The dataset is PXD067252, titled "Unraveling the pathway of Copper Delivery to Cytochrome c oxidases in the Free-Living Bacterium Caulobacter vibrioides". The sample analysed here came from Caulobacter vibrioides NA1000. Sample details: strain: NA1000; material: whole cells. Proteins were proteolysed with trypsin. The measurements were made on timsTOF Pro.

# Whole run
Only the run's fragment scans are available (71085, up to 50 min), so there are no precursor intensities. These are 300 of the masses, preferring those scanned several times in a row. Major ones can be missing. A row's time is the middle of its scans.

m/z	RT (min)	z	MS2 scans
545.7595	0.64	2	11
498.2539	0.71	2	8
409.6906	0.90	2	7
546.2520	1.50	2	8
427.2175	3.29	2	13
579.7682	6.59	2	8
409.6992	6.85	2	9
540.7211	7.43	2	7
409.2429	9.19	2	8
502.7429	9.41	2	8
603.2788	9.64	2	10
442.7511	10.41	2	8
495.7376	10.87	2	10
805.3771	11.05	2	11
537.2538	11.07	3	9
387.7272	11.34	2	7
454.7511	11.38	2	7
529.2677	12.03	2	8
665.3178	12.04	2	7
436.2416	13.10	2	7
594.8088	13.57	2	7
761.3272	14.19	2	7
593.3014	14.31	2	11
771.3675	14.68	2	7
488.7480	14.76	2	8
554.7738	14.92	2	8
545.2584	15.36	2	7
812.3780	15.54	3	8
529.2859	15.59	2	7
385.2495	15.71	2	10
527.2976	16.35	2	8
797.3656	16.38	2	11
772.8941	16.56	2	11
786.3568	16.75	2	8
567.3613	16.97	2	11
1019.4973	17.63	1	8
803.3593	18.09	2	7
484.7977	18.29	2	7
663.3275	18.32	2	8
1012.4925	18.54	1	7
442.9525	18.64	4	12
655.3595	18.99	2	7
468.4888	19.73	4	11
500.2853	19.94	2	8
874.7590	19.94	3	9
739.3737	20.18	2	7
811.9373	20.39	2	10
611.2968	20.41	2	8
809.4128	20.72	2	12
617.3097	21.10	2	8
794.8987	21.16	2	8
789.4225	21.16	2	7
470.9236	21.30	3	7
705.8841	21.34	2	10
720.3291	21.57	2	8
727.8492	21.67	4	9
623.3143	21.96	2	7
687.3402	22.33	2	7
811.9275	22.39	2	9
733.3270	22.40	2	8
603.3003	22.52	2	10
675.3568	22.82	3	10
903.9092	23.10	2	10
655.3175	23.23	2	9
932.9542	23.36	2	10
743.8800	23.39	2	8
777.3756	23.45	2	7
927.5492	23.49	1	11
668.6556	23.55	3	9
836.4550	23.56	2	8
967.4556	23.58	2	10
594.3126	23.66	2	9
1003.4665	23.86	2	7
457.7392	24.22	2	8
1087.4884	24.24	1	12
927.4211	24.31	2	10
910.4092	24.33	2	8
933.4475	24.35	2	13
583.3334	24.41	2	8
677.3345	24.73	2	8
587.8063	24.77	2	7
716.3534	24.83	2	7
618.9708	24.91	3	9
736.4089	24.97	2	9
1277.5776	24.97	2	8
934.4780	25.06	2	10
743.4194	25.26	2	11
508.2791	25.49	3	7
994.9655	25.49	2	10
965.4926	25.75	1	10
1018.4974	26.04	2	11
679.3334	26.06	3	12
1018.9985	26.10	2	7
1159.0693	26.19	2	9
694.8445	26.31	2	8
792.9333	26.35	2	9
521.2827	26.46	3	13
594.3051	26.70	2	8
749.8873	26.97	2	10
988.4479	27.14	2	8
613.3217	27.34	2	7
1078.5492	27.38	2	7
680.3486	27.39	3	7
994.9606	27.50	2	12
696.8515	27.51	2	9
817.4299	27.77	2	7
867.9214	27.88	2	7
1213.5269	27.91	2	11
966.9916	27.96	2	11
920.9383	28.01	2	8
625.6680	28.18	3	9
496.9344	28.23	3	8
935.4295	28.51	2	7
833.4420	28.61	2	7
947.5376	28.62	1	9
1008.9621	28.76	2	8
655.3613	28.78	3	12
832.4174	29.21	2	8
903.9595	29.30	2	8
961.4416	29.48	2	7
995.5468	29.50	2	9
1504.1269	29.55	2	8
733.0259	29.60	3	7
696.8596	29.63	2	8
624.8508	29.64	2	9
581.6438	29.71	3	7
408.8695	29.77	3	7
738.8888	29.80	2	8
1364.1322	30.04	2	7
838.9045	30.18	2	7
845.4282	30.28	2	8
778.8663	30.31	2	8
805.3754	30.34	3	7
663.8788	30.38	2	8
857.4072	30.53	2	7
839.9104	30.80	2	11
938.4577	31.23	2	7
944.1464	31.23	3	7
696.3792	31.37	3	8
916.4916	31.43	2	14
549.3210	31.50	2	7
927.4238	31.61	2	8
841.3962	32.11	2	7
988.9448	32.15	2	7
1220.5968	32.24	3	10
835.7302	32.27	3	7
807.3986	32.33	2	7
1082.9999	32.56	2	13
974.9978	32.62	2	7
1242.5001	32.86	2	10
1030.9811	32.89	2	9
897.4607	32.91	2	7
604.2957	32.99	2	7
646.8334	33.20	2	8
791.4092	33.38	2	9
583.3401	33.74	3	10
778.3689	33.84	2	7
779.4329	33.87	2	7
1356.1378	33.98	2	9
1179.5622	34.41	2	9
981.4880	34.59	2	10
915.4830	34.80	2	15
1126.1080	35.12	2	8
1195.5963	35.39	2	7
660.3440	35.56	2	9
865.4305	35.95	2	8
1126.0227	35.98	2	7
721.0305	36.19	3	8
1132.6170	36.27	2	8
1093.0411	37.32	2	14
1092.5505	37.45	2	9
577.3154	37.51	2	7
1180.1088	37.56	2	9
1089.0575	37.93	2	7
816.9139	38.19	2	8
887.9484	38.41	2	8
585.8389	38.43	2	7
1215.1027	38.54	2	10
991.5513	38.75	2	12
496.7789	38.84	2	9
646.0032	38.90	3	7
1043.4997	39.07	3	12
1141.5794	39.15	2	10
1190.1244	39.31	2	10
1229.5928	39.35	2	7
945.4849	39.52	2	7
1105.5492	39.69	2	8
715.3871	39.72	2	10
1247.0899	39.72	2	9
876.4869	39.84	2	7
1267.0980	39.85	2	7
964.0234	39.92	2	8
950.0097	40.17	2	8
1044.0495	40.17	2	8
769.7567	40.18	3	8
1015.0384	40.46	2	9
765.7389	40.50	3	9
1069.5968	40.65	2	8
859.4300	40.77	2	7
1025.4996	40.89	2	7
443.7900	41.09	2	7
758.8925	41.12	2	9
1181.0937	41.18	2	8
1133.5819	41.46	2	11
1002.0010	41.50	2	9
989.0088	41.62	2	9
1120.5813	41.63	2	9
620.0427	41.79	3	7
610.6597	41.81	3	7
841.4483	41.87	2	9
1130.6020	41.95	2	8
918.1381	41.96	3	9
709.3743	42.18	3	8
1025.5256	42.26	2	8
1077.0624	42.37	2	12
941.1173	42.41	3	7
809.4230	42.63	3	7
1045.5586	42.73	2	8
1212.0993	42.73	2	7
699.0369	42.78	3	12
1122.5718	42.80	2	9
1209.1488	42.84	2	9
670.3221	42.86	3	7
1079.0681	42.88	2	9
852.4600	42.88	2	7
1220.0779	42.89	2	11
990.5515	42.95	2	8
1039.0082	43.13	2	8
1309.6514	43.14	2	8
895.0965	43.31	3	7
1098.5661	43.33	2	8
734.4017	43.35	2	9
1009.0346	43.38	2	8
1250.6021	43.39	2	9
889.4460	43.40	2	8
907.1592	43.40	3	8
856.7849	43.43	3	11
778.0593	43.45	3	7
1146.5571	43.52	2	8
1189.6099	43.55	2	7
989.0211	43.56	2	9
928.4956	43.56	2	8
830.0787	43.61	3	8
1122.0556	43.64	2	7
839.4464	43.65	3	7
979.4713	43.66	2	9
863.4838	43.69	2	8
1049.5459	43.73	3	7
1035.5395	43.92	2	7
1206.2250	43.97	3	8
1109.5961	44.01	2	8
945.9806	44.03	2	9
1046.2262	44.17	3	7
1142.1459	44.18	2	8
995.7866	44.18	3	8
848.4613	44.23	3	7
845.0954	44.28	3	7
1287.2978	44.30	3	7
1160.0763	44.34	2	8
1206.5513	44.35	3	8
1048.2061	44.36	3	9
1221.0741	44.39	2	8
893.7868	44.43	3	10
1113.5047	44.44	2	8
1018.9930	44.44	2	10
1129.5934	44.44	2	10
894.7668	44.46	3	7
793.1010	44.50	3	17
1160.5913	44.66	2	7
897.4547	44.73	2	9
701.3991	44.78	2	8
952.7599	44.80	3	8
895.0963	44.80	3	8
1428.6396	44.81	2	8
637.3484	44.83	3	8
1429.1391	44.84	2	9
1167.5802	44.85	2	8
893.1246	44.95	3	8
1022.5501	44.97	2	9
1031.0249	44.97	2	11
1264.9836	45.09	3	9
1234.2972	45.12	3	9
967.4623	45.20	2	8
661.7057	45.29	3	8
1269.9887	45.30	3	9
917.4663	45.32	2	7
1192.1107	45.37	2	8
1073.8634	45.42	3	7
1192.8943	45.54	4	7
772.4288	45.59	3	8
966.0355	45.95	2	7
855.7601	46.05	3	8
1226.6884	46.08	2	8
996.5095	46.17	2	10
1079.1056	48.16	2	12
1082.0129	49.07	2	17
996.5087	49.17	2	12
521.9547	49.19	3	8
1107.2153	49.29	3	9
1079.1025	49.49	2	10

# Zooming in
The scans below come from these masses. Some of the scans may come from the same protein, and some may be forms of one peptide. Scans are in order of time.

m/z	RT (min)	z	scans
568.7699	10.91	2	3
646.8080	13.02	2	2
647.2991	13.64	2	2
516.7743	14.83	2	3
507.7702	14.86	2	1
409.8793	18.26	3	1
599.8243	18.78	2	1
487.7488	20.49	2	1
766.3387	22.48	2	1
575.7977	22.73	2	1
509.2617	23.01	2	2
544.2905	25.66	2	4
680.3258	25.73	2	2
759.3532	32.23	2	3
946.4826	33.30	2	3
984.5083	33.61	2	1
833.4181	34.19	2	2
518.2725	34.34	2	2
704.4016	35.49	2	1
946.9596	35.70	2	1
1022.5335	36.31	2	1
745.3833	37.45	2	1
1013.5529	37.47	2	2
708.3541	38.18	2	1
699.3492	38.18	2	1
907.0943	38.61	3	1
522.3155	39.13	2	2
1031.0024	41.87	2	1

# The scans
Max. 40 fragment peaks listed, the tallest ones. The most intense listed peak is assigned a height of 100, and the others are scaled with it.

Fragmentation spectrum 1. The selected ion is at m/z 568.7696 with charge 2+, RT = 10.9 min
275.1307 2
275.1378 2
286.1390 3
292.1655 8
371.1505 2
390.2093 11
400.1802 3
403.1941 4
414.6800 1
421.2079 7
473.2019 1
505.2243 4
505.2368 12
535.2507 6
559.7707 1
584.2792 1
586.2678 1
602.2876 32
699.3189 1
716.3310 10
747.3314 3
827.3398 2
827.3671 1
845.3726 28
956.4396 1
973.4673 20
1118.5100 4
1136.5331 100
Peaks accounted for:
  1136.5331 precursor
  602.2876 y6
  845.3726 y8
  973.4673 y9
  505.2368 y5
  390.2093 y4
  716.3310 y7
  292.1655 b2
  421.2079 b3
  535.2507 b4
  403.1941 b3-H2O
  747.3314 b6
  275.1378 b2-NH3
  827.3671 y8-H2O
  414.6800 y8-NH3 2+
  584.2792 y6-H2O
  473.2019 b9-NH3 2+
  956.4396 y9-NH3
Proposed peptide: YKENPN(deam)GSAR [90%]
Source protein: Phosphoribosylformylglycinamidine synthase subunit PurQ (purQ, Q9A5F3)

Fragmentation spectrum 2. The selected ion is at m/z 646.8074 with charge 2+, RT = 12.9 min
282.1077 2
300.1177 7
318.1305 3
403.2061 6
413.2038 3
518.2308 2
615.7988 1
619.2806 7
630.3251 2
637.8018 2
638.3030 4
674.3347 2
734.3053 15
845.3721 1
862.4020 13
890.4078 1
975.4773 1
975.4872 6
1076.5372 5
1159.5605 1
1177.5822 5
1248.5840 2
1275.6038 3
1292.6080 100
Peaks accounted for:
  1292.6080 precursor
  734.3053 y7
  862.4020 y8
  300.1177 b3-H2O
  619.2806 y6
  975.4872 y9
  403.2061 y4
  1076.5372 y10
  1177.5822 y11
  638.3030 precursor-NH3 2+
  413.2038 b4-H2O
  318.1305 b3
  674.3347 b6
  637.8018 precursor-H2O 2+
  518.2308 y5
  890.4078 b8
  1159.5605 y11-H2O
  845.3721 y8-NH3
Proposed peptide: DTTLKDTDGNGR [99%]
Source protein: TonB dependent receptor (CCNA_02743, A0A0H3C9W4)

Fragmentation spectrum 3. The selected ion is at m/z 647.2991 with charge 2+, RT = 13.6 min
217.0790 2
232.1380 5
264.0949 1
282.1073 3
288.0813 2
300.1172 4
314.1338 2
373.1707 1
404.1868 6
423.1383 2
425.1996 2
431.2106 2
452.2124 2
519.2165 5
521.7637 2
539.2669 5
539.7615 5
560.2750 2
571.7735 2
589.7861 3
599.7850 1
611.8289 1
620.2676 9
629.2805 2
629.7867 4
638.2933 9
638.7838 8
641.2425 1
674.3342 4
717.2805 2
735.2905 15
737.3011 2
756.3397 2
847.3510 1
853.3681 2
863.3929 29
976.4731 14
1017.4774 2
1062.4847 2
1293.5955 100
Against scan 2, the neutral mass is about 0.98 Da heavier. Shared peaks include that scan's b6. Moved by the same mass: scan 2's y4 to 404.1868, y5 to 519.2165, y6 to 620.2676, y7 to 735.2905, y8 to 863.3929.
Peaks accounted for:
  1293.5955 precursor
  863.3929 y8
  735.2905 y7
  976.4731 y9
  638.2933 precursor-H2O 2+
  620.2676 y6
  638.7838 precursor-NH3 2+
  404.1868 y4
  519.2165 y5
  539.2669 y10 2+
  232.1380 y2
  674.3342 b6
  300.1172 b3-H2O
  589.7861 y11 2+
  217.0790 b2
  431.2106 b4
  288.0813 internal DGN(deam)
  717.2805 y7-H2O
Proposed peptide: DTTLKDTDGN(deam)GR [95%]
Source protein: TonB dependent receptor (CCNA_02743, A0A0H3C9W4)

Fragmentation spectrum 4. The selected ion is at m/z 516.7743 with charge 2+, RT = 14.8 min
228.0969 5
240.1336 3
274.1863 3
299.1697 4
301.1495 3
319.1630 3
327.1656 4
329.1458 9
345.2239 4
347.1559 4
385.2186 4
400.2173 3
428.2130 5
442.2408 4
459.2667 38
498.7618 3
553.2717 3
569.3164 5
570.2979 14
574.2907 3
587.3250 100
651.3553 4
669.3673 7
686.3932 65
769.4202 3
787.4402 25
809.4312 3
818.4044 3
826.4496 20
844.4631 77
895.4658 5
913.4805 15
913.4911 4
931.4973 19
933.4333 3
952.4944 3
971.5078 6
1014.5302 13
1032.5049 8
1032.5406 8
Peaks accounted for:
  587.3250 y5
  844.4631 y8
  686.3932 y6
  459.2667 y4
  787.4402 y7
  826.4496 y8-H2O
  931.4973 y9
  913.4805 y9-H2O
  570.2979 y5-NH3
  329.1458 b4-H2O
  1032.5406 precursor
  669.3673 y6-NH3
  228.0969 b3-H2O
  428.2130 b5-H2O
  345.2239 y3
  442.2408 y4-NH3
  385.2186 y7-H2O 2+
  347.1559 b4
  274.1863 y2
  319.1630 a4
Proposed peptide: TSGTVQNAVR [99%]
Source protein: TonB dependent receptor (CCNA_02743, A0A0H3C9W4)

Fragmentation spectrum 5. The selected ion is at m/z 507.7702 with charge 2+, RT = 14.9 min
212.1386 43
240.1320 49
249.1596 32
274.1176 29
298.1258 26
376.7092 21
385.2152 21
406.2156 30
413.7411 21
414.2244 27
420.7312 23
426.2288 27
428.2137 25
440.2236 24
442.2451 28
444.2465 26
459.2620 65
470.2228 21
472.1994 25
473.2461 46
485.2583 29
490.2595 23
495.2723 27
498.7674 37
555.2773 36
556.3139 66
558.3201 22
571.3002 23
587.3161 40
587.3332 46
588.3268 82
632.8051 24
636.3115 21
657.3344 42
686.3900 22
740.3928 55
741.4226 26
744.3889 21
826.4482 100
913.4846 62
Relative to scan 4, this peptide measures about 18.01 Da lighter. Recurring here: that scan's y4, y5 and y6. Moved by the same mass: that scan's y8 to 826.4482, y9 to 913.4846.
Peaks accounted for:
  826.4482 y8
  459.2620 y4
  913.4846 y9
  240.1320 internal GT(-h2o)V
  587.3332 y5
  498.7674 precursor-H2O 2+
  442.2451 y4-NH3
  428.2137 b5
  686.3900 y6
  385.2152 y7 2+
  376.7092 y7-NH3 2+
Proposed peptide: TSGT(-h2o)VQNAVR [85%]
Source protein: TonB dependent receptor (CCNA_02743, A0A0H3C9W4)

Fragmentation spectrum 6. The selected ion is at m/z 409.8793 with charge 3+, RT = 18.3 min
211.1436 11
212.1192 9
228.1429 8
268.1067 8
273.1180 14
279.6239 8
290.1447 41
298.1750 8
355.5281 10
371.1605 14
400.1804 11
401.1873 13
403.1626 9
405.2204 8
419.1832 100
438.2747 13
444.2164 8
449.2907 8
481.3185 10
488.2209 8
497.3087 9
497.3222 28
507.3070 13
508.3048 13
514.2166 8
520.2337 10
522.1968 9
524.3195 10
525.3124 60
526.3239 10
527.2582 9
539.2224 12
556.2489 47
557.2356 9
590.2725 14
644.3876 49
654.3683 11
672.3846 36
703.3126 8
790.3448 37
Peaks accounted for:
  419.1832 y3
  525.3124 b5
  644.3876 a6
  556.2489 y4
  290.1447 y2
  790.3448 y6
  672.3846 b6
  273.1180 y2-NH3
  438.2747 b4
  507.3070 b5-H2O
  539.2224 y4-NH3
  211.1436 internal PL
  654.3683 b6-H2O
  527.2582 b9 2+
  228.1429 b2
  405.2204 b7 2+
  703.3126 y5
  298.1750 internal PLS
Proposed peptide: ARPLSFHEDR [99%]
Source protein: Uronate isomerase (uxaC, B8H5V4)

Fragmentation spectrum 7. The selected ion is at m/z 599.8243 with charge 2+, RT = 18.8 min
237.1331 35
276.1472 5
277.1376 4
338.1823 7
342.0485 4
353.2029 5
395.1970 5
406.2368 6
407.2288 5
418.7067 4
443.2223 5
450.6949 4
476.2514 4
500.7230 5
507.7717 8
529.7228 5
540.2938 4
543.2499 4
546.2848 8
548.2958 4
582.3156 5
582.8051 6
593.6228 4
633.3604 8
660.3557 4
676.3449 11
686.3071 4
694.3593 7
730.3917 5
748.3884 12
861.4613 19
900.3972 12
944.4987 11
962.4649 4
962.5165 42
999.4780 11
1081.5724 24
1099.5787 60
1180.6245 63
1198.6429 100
Peaks accounted for:
  1198.6429 precursor
  1099.5787 y11
  962.5165 y10
  237.1331 b2
  1081.5724 y11-H2O
  861.4613 y9
  748.3884 y8
  944.4987 y10-H2O
  676.3449 b7-H2O
  633.3604 y7
  338.1823 b3
  694.3593 b7
  406.2368 y4
  476.2514 b10 2+
  548.2958 b5-H2O
Proposed peptide: VHTLDAGVGTTK [99%]
Source protein: TonB dependent receptor (CCNA_02743, A0A0H3C9W4)

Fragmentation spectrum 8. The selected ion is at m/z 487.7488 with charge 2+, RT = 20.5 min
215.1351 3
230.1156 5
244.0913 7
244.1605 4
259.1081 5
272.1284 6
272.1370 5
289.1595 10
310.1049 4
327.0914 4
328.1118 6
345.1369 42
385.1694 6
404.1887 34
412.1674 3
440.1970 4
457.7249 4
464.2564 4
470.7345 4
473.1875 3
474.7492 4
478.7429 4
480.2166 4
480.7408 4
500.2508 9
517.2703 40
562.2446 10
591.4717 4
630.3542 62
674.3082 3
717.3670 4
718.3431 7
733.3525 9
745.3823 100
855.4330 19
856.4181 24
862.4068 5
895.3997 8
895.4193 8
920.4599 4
Peaks accounted for:
  745.3823 y6
  630.3542 y5
  345.1369 b3
  517.2703 y4
  404.1887 y3
  856.4181 y7-NH3
  855.4330 y7-H2O
  289.1595 y2
  500.2508 y4-NH3
  244.0913 internal QD
  328.1118 b3-NH3
  230.1156 b2
  272.1370 y2-NH3
  478.7429 precursor-H2O 2+
Proposed peptide: TQDLIDNR [99%]
Source protein: TonB dependent receptor (CCNA_02743, A0A0H3C9W4)

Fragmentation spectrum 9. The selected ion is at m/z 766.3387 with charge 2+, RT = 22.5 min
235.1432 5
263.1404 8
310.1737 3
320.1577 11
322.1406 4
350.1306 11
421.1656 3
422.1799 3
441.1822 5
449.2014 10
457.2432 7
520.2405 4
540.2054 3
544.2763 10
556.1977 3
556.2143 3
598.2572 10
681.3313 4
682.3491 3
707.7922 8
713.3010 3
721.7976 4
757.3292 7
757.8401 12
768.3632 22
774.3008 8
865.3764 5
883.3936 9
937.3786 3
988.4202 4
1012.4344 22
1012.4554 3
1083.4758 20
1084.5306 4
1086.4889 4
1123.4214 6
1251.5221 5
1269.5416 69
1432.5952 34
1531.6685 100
Peaks accounted for:
  1531.6685 precursor
  1269.5416 y11
  1432.5952 y12
  1012.4344 y8
  768.3632 y6
  1083.4758 y9
  320.1577 b3
  598.2572 y10-NH3 2+
  449.2014 b4
  544.2763 y4
  883.3936 y7
  263.1404 b2
  707.7922 y12-H2O 2+
  457.2432 y3
  757.3292 precursor-H2O 2+
  235.1432 a2
  1251.5221 y11-H2O
  865.3764 y7-H2O
  681.3313 y5
  520.2405 b5
  310.1737 y2
Proposed peptide: VYGEAEDSHSFYK [99%]
Source protein: TonB dependent receptor (CCNA_02743, A0A0H3C9W4)

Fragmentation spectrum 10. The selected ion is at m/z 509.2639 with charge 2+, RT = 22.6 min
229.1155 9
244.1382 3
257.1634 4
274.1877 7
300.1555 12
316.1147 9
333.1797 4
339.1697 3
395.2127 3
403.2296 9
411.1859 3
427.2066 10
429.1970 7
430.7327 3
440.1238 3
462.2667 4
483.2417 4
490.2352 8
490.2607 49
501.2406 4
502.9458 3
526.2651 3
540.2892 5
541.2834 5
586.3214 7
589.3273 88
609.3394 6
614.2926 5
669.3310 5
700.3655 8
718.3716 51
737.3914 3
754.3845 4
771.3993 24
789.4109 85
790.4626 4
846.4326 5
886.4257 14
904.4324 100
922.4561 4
Peaks accounted for:
  904.4324 y8
  589.3273 y5
  789.4109 y7
  718.3716 y6
  490.2607 y4
  771.3993 y7-H2O
  886.4257 y8-H2O
  300.1555 b3
  403.2296 y3
  229.1155 b2
  316.1147 internal DAE
  700.3655 y6-H2O
  429.1970 b4
  274.1877 y2
  257.1634 y2-NH3
  411.1859 b4-H2O
  395.2127 y7 2+
Proposed peptide: IDAEVSEVR [99%]
Source protein: TonB dependent receptor (CCNA_02743, A0A0H3C9W4)

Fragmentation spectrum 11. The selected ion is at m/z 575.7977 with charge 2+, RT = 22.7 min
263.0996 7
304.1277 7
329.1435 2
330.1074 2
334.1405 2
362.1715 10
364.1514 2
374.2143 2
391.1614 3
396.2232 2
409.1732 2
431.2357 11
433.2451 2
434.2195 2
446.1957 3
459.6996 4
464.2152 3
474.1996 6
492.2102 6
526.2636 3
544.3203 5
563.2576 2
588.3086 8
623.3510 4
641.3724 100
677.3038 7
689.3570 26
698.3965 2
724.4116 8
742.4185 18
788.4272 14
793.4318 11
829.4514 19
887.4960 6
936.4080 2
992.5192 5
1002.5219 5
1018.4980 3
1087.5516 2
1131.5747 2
Peaks accounted for:
  641.3724 y7
  829.4514 y9
  742.4185 y8
  431.2357 y5
  724.4116 y8-H2O
  304.1277 b3-H2O
  492.2102 b5-H2O
  544.3203 y6
  992.5192 y10
  391.1614 b4-H2O
  374.2143 y4
  409.1732 b4
  396.2232 internal PIGGA
Proposed peptide: GTYSTPIGGAAR [99%]
Source protein: TonB dependent receptor (CCNA_02743, A0A0H3C9W4)
Probable second peptide in the scan: FDVVTGQQQK (2+), giving b3 362.1715, y5 588.3086, y6 689.3570, y7 788.4272, y8 887.4960, y9 1002.5219

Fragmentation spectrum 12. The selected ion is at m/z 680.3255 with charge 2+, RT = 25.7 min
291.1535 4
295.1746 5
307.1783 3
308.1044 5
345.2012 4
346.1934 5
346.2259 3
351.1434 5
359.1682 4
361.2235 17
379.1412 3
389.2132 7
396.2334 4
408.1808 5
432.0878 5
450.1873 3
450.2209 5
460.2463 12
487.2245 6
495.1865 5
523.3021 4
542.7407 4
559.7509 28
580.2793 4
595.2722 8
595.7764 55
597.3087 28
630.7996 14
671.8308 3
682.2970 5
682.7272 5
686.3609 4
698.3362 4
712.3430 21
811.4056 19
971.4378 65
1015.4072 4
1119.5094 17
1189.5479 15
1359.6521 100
Peaks accounted for:
  1359.6521 precursor
  971.4378 y8
  597.3087 y5
  559.7509 y9 2+
  712.3430 y6
  811.4056 y7
  361.2235 a4
  1189.5479 y10
  630.7996 y11 2+
  460.2463 y4
  595.2722 y10 2+
  389.2132 b4
  308.1044 internal FC(cam)
  580.2793 y5-NH3
  379.1412 internal AFC(cam)
Proposed peptide: VAAFC(cam)VDHDVAR [99%]
Source protein: Acetyltransferase, GNAT family (CCNA_00319, A0A0H3C512)

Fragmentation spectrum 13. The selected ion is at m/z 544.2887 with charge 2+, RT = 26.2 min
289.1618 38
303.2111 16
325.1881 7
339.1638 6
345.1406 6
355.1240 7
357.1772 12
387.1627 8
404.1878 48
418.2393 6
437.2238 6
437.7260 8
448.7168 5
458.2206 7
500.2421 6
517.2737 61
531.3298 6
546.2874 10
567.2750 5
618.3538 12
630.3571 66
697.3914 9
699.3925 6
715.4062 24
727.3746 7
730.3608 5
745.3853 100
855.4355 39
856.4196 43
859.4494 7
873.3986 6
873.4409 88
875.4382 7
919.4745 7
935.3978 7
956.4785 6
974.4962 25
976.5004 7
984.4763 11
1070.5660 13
Compared with scan 8, this peptide measures about 113.08 Da heavier. Recurring here: that scan's y2, y3, y4, y5 and y6. Shifted by that mass: that scan's b3 to 458.2206 (b4 here).
Peaks accounted for:
  745.3853 y6
  873.4409 y7
  630.3571 y5
  517.2737 y4
  404.1878 y3
  856.4196 y7-NH3
  855.4355 y7-H2O
  289.1618 y2
  974.4962 y8
  357.1772 internal QDL
  387.1627 y3-NH3
  727.3746 y6-H2O
  325.1881 b3-H2O
  458.2206 b4
  956.4785 y8-H2O
  345.1406 internal TQD
  500.2421 y4-NH3
  437.2238 y7 2+
Proposed peptide: LTQDLIDNR [99%]
Source protein: TonB dependent receptor (CCNA_02743, A0A0H3C9W4)

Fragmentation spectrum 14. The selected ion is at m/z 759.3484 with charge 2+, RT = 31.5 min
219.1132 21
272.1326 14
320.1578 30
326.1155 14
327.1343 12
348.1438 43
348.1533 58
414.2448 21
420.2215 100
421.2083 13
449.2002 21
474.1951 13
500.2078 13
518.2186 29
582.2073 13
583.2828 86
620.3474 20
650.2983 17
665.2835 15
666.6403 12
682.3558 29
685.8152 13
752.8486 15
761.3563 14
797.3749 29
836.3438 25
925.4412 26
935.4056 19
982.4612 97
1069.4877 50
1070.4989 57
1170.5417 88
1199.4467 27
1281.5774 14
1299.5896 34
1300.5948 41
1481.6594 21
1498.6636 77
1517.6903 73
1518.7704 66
Peaks accounted for:
  420.2215 y3
  982.4612 y8
  1170.5417 y10
  583.2828 y4
  1517.6903 precursor
  348.1533 b3
  1070.4989 y9 isotope
  1069.4877 y9
  1300.5948 y11 isotope
  1299.5896 y11
  320.1578 a3
  518.2186 b5-H2O
  797.3749 y6
  682.3558 y5
  925.4412 y7
  836.3438 b8
  219.1132 b2
  449.2002 b4
  935.4056 b9
  650.2983 y11 2+
  1281.5774 y11-H2O
  685.8152 y12 2+
  421.2083 a4
Proposed peptide: FAETSGQDVYSWK [99%]
Source protein: Uronate isomerase (uxaC, B8H5V4)

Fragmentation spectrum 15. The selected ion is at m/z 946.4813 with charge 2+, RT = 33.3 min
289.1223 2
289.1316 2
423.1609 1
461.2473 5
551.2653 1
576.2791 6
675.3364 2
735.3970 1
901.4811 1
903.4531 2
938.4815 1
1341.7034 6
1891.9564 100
Peaks accounted for:
  1891.9564 precursor
  576.2791 y5
  1341.7034 y12
  461.2473 y4
  675.3364 y6
  903.4531 y8
  551.2653 b4
  735.3970 y13 2+
Proposed peptide: YVC(cam)KPVELDIVN(deam)GQTR [90%]
Source protein: Phosphoribosylformylglycinamidine synthase subunit PurQ (purQ, Q9A5F3)

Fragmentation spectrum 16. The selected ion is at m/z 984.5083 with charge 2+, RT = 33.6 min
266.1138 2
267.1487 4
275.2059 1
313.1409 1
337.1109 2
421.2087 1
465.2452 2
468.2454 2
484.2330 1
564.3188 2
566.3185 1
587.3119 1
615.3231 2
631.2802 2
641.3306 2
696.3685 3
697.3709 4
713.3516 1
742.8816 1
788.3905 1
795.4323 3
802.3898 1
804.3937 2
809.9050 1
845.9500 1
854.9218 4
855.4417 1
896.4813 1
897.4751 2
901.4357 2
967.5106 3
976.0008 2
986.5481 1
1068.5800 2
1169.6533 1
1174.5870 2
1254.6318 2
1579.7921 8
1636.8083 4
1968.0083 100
Peaks accounted for:
  1968.0083 precursor
  1579.7921 b16
  1636.8083 y16
  696.3685 y6
  967.5106 y9
  795.4323 y7
  1068.5800 y10
  976.0008 precursor-NH3 2+
  1254.6318 b13-H2O
  615.3231 b6
  896.4813 y8
  809.9050 y16-H2O 2+
  275.2059 y2
Proposed peptide: FLAGPEGEVTATVGSYNKK [99%]
Source protein: TonB dependent receptor (CCNA_02743, A0A0H3C9W4)

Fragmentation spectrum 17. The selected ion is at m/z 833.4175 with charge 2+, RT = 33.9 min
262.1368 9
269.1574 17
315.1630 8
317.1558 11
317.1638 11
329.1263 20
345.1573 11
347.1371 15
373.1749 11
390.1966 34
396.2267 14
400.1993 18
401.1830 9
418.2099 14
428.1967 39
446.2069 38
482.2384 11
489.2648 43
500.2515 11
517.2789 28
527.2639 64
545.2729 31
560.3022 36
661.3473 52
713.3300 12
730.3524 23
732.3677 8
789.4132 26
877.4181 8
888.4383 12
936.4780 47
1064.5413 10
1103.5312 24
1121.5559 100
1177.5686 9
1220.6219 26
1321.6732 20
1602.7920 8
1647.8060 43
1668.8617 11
Peaks accounted for:
  1121.5559 y10
  527.2639 b6-H2O
  661.3473 y6
  936.4780 y8
  489.2648 y4
  428.1967 b5-H2O
  446.2069 b5
  560.3022 y5
  390.1966 y3
  545.2729 b6
  517.2789 a6
  789.4132 y7
  1220.6219 y11
  1103.5312 y10-H2O
  730.3524 b8
  1321.6732 y12
  347.1371 internal GGMT
  418.2099 a5
  713.3300 b8-NH3
  345.1573 b4
  373.1749 y3-NH3
  317.1638 a4
  1064.5413 y9
  262.1368 y2
  1177.5686 b12
  877.4181 b9
Proposed peptide: VGGMTVGQFQTAVQDK [99%]
Source protein: Polysaccharide export protein (CCNA_00168, A0A0H3C4L8)

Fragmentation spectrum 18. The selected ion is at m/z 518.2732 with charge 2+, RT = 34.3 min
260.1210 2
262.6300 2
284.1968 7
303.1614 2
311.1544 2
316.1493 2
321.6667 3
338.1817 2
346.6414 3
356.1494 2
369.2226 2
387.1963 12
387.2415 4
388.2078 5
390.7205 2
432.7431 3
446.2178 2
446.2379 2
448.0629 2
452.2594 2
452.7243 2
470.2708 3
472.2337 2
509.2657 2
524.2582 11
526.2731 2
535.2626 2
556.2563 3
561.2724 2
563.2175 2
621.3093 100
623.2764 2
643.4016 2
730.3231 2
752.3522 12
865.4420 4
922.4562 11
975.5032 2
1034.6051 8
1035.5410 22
Peaks accounted for:
  621.3093 y5
  1035.5410 precursor
  752.3522 y6
  387.1963 y3
  922.4562 y8
  524.2582 y4
  284.1968 b3
  865.4420 y7
  509.2657 precursor-H2O 2+
  452.7243 y8-H2O 2+
  311.1544 y5 2+
  262.6300 y4 2+
Proposed peptide: LGLMPHPDR [99%]
Source protein: Phosphoribosylformylglycinamidine synthase subunit PurQ (purQ, Q9A5F3)

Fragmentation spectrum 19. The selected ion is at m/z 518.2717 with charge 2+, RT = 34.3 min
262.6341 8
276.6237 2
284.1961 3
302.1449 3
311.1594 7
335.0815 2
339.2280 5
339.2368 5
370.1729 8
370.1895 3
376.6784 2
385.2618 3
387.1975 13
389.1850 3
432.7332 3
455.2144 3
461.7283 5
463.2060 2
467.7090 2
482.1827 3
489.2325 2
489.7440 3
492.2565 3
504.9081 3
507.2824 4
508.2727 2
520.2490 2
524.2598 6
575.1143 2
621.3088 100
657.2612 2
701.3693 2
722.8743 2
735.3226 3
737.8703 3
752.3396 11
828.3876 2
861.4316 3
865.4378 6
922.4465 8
Same precursor as scan 18 and at about the same time. The peaks in common include scan 18's y3, y4, y4 2+, y5, y5 2+, y6, y7 and y8.
Peaks accounted for:
  621.3088 y5
  387.1975 y3
  752.3396 y6
  262.6341 y4 2+
  922.4465 y8
  370.1729 y3-NH3
  311.1594 y5 2+
  865.4378 y7
  524.2598 y4
  461.7283 y8 2+
  735.3226 y6-NH3
  284.1961 b3
  861.4316 b8
  376.6784 y6 2+
Proposed peptide: LGLMPHPDR [99%]
Source protein: Phosphoribosylformylglycinamidine synthase subunit PurQ (purQ, Q9A5F3)

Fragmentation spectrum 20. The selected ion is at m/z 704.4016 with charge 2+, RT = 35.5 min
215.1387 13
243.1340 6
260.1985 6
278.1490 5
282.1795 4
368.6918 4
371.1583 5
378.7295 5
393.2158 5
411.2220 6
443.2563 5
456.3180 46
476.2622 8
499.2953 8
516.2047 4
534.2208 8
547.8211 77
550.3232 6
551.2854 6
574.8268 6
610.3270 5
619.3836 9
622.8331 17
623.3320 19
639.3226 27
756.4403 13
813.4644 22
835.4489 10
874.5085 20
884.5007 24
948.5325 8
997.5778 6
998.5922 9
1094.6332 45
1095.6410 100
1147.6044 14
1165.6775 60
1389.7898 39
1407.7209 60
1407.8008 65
Peaks accounted for:
  547.8211 y10 2+
  1407.8008 precursor
  1165.6775 y11
  456.3180 y4
  1094.6332 y10
  639.3226 internal PLAGHY
  884.5007 y8
  813.4644 y7
  215.1387 a2
  756.4403 y6
  619.3836 y5
  499.2953 y9 2+
  476.2622 internal PLAGH
  997.5778 y9
  574.8268 y11-NH3 2+
  260.1985 y2
  243.1340 b2
  411.2220 b4
  393.2158 b4-H2O
  378.7295 y6 2+
  282.1795 internal LAP
Proposed peptide: ELAPLAGHYPVLK [99%]
Source protein: Uronate isomerase (uxaC, B8H5V4)
Probable second peptide in the scan: YPGSEPLLTTAMK (2+), giving b5 534.2208, y5 551.2854, y8 874.5085, y11 1147.6044

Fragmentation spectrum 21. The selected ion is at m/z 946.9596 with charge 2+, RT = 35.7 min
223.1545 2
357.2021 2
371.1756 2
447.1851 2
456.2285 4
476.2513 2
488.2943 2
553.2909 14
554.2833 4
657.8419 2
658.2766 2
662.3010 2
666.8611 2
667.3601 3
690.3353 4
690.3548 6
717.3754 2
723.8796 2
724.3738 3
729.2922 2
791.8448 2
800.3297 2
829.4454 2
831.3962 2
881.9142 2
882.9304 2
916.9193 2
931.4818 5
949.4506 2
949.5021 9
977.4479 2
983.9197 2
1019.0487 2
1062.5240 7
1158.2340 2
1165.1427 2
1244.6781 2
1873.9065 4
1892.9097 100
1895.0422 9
Peaks accounted for:
  1892.9097 precursor
  553.2909 y5
  1062.5240 y9
  931.4818 y8
  690.3353 y6
  456.2285 y4
  662.3010 b12-NH3 2+
  831.3962 b8
  723.8796 y13 2+
  657.8419 y12-NH3 2+
  447.1851 b4
Proposed peptide: MSLDDGLVMQIHPGSHR [90%]
Source protein: Uronate isomerase (uxaC, B8H5V4)

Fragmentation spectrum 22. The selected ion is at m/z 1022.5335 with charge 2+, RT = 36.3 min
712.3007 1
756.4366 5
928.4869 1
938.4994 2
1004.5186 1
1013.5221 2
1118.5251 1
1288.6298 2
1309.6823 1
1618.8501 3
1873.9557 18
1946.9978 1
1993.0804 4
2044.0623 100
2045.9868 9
Peaks accounted for:
  2044.0623 precursor
  1873.9557 y18
  756.4366 y7
  1618.8501 y15
  1013.5221 precursor-H2O 2+
  1288.6298 b13
  928.4869 y18-H2O 2+
  1309.6823 y12
Proposed peptide: VAPGTHTASFYGVPGSLNIR [60%]
Source protein: TonB dependent receptor (CCNA_02743, A0A0H3C9W4), if the peptide is right

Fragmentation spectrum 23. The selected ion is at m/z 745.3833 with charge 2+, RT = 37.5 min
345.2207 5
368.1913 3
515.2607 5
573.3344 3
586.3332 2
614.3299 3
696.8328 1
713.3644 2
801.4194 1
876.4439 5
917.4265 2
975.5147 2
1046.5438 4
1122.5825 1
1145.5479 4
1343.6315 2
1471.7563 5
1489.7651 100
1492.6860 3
Peaks accounted for:
  1489.7651 precursor
  515.2607 b5
  876.4439 y8
  345.2207 y3
  1145.5479 b11
  573.3344 y5
  614.3299 b6
  368.1913 b4
  975.5147 y9
  917.4265 b9
  586.3332 a6
  1122.5825 y10
Proposed peptide: QT(-h2o)GVFVTSDIDIGR [35%]
Source protein: TonB dependent receptor (CCNA_02743, A0A0H3C9W4), if the peptide is right

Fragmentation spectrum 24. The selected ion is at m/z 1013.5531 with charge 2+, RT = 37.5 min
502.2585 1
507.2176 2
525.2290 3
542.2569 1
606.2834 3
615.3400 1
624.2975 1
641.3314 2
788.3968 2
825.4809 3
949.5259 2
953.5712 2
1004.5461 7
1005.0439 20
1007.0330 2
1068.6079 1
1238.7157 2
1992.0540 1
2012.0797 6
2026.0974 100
Peaks accounted for:
  2026.0974 precursor
  1005.0439 precursor-NH3 2+
  1004.5461 precursor-H2O 2+
  825.4809 y7
  525.2290 b5-NH3
  1238.7157 y11
  953.5712 y8
  788.3968 b7
  949.5259 y17 2+
  641.3314 b6
  1068.6079 y9
  502.2585 y4
  542.2569 b5
  615.3400 y5
  624.2975 b6-NH3
Proposed peptide: QPSQTVFGIDKPLIETPR [99%]
Source protein: TonB dependent receptor (CCNA_02743, A0A0H3C9W4)

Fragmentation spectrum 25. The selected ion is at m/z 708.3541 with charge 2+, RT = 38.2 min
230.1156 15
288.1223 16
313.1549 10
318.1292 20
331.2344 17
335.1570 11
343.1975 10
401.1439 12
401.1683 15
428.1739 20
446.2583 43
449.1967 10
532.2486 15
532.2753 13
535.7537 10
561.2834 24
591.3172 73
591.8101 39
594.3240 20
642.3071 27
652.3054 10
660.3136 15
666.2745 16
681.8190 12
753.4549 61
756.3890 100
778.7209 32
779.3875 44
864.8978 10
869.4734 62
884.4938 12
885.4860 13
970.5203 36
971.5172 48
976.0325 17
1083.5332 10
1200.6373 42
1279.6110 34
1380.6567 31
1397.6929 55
Peaks accounted for:
  756.3890 y6
  591.3172 y10-H2O 2+
  869.4734 y7
  446.2583 y4
  591.8101 y10-NH3 2+
  970.5203 y8
  642.3071 b6-H2O
  318.1292 b3
  428.1739 b4-H2O
  331.2344 y3
  660.3136 b6
  343.1975 internal QTL
Proposed peptide: TDTQTLYFDLAK [99%]
Source protein: TonB dependent receptor (CCNA_02743, A0A0H3C9W4)

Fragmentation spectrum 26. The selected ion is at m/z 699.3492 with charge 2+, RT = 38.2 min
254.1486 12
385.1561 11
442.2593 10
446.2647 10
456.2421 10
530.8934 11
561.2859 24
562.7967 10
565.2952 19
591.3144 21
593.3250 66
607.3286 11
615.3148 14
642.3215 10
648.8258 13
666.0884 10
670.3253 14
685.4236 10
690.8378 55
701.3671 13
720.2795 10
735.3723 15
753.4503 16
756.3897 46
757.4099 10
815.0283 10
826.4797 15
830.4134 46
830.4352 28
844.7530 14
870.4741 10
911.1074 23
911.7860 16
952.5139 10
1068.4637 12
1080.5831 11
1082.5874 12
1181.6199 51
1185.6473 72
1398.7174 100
Relative to scan 25, this peptide measures about 18.01 Da lighter. The peaks in common include that scan's y4 and y6. Shifted by that mass: that scan's y8 to 952.5139.
Peaks accounted for:
  593.3250 y5
  690.8378 precursor-NH3 2+
  1181.6199 y10
  756.3897 y6
  591.3144 y10 2+
  648.8258 y11 2+
  1080.5831 y9
  446.2647 y4
  952.5139 y8
  642.3215 b6
Proposed peptide: TDTQT(-h2o)LYFDLAK [75%]; alternatively TDT(-h2o)QTLYFDLAK [15%]
The doubt is over which residue is modified.
Source protein: TonB dependent receptor (CCNA_02743, A0A0H3C9W4)

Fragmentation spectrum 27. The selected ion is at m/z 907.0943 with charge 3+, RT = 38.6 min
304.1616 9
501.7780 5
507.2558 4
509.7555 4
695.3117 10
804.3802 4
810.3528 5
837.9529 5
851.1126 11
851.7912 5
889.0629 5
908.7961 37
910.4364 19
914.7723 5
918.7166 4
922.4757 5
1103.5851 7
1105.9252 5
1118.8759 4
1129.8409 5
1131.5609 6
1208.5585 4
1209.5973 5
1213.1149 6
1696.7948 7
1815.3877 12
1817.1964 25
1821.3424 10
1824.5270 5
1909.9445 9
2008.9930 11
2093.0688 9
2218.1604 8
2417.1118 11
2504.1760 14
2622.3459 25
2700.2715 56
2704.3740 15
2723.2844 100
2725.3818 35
Peaks accounted for:
  2008.9930 y17
  695.3117 y5
  304.1616 y2
  1909.9445 b18
  810.3528 b8
  804.3802 y13-NH3 2+
  1208.5585 y10
Proposed peptide: ESGWGGHVITAYRPDAVIDFEDER [90%]
Source protein: Uronate isomerase (uxaC, B8H5V4)

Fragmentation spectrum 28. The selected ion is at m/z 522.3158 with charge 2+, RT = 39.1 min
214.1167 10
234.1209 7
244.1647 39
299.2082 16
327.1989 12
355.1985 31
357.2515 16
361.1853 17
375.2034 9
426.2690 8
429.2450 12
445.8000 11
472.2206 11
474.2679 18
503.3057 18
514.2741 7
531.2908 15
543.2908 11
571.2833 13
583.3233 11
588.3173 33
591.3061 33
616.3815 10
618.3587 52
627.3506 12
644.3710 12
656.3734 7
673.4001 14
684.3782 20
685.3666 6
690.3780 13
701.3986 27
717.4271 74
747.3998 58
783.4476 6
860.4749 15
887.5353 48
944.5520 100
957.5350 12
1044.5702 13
Peaks accounted for:
  944.5520 y9
  717.4271 y6
  618.3587 y5
  887.5353 y8
  244.1647 y2
  474.2679 internal LVNF
  361.1853 internal VNF
  299.2082 a4
  357.2515 y3
  327.1989 b4
  214.1167 b3
  375.2034 internal NFI
  426.2690 b5
Proposed peptide: VGGLVNFIPK [99%]
Source protein: TonB dependent receptor (CCNA_02743, A0A0H3C9W4)

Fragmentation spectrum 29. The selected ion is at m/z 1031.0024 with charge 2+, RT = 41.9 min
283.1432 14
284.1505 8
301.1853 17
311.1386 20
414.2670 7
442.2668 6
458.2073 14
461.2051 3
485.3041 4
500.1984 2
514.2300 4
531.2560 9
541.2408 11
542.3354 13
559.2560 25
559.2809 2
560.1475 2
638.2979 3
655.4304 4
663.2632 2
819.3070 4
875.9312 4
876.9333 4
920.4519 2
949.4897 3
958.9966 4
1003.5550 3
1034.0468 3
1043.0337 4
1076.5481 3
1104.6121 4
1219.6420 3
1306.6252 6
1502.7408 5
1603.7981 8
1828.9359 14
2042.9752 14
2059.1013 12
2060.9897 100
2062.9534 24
Peaks accounted for:
  2060.9897 precursor
  559.2560 b4
  311.1386 b2
  301.1853 y3
  458.2073 b3
  283.1432 a2
  542.3354 y6
  541.2408 b4-H2O
  531.2560 a4
  1603.7981 y16
  414.2670 y4
  1502.7408 y15
  485.3041 y5
  1104.6121 y11
  875.9312 y17 2+
  461.2051 internal FTPD
  1003.5550 y10
  1219.6420 y12
  638.2979 b5-H2O
  500.1984 internal PDADT
  663.2632 internal PDADTY
Proposed peptide: FYFTPDADTYANLGALPGK [99%]
Source protein: TonB dependent receptor (CCNA_02743, A0A0H3C9W4)

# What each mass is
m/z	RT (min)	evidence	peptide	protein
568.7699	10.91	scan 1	YKENPN(deam)GSAR	purQ
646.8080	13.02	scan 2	DTTLKDTDGNGR	TonB dependent receptor (A0A0H3C9W4)
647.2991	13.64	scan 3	DTTLKDTDGN(deam)GR	TonB dependent receptor (A0A0H3C9W4)
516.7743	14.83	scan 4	TSGTVQNAVR	TonB dependent receptor (A0A0H3C9W4)
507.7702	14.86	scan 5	TSGT(-h2o)VQNAVR	TonB dependent receptor (A0A0H3C9W4)
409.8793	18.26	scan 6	ARPLSFHEDR	uxaC
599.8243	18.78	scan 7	VHTLDAGVGTTK	TonB dependent receptor (A0A0H3C9W4)
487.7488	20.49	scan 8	TQDLIDNR	TonB dependent receptor (A0A0H3C9W4)
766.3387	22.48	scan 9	VYGEAEDSHSFYK	TonB dependent receptor (A0A0H3C9W4)
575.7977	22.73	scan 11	GTYSTPIGGAAR	TonB dependent receptor (A0A0H3C9W4)
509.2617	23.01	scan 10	IDAEVSEVR	TonB dependent receptor (A0A0H3C9W4)
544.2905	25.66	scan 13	LTQDLIDNR	TonB dependent receptor (A0A0H3C9W4)
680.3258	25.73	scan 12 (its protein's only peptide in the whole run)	VAAFC(cam)VDHDVAR	Acetyltransferase, GNAT family (A0A0H3C512) (rests on one peptide)
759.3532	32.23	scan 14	FAETSGQDVYSWK	uxaC
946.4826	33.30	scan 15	YVC(cam)KPVELDIVN(deam)GQTR	purQ
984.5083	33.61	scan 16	FLAGPEGEVTATVGSYNKK	TonB dependent receptor (A0A0H3C9W4)
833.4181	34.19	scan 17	VGGMTVGQFQTAVQDK	Polysaccharide export protein (A0A0H3C4L8)
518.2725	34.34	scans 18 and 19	LGLMPHPDR	purQ
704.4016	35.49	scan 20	ELAPLAGHYPVLK	uxaC
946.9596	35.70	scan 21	MSLDDGLVMQIHPGSHR	uxaC
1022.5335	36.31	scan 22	VAPGTHTASFYGVPGSLNIR (uncertain)	TonB dependent receptor (A0A0H3C9W4), if the peptide is right
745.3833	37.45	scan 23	QT(-h2o)GVFVTSDIDIGR (only a guess)	TonB dependent receptor (A0A0H3C9W4), if the peptide is right
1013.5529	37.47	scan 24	QPSQTVFGIDKPLIETPR	TonB dependent receptor (A0A0H3C9W4)
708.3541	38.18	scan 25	TDTQTLYFDLAK	TonB dependent receptor (A0A0H3C9W4)
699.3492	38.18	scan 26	TDTQT(-h2o)LYFDLAK (site uncertain)	TonB dependent receptor (A0A0H3C9W4)
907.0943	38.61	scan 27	ESGWGGHVITAYRPDAVIDFEDER	uxaC
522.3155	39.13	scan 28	VGGLVNFIPK	TonB dependent receptor (A0A0H3C9W4)
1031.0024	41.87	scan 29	FYFTPDADTYANLGALPGK	TonB dependent receptor (A0A0H3C9W4)

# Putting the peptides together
- Scans 1, 15, 18 and 19: 3 peptides of Phosphoribosylformylglycinamidine synthase subunit PurQ (purQ, Q9A5F3). These scans cover residues 111-126, 168-177 and 190-198 of its 220 residues.
- Scans 2, 3, 4, 5, 7, 8, 9, 10, 11, 13, 16, 24, 25, 26, 28 and 29: 13 peptides of TonB dependent receptor (CCNA_02743, A0A0H3C9W4). These scans cover residues 53-70, 131-142, 159-168, 176-194, 215-227, 271-279, 286-297, 325-336, 352-363, 394-402, 732-741 and 772-790 of its 802 residues. Scans 22 and 23 may belong here too.
- Scans 6, 14, 20, 21 and 27: 5 peptides of Uronate isomerase (uxaC, B8H5V4). These scans cover residues 2-11, 184-207, 215-227, 296-312 and 368-380 of its 487 residues.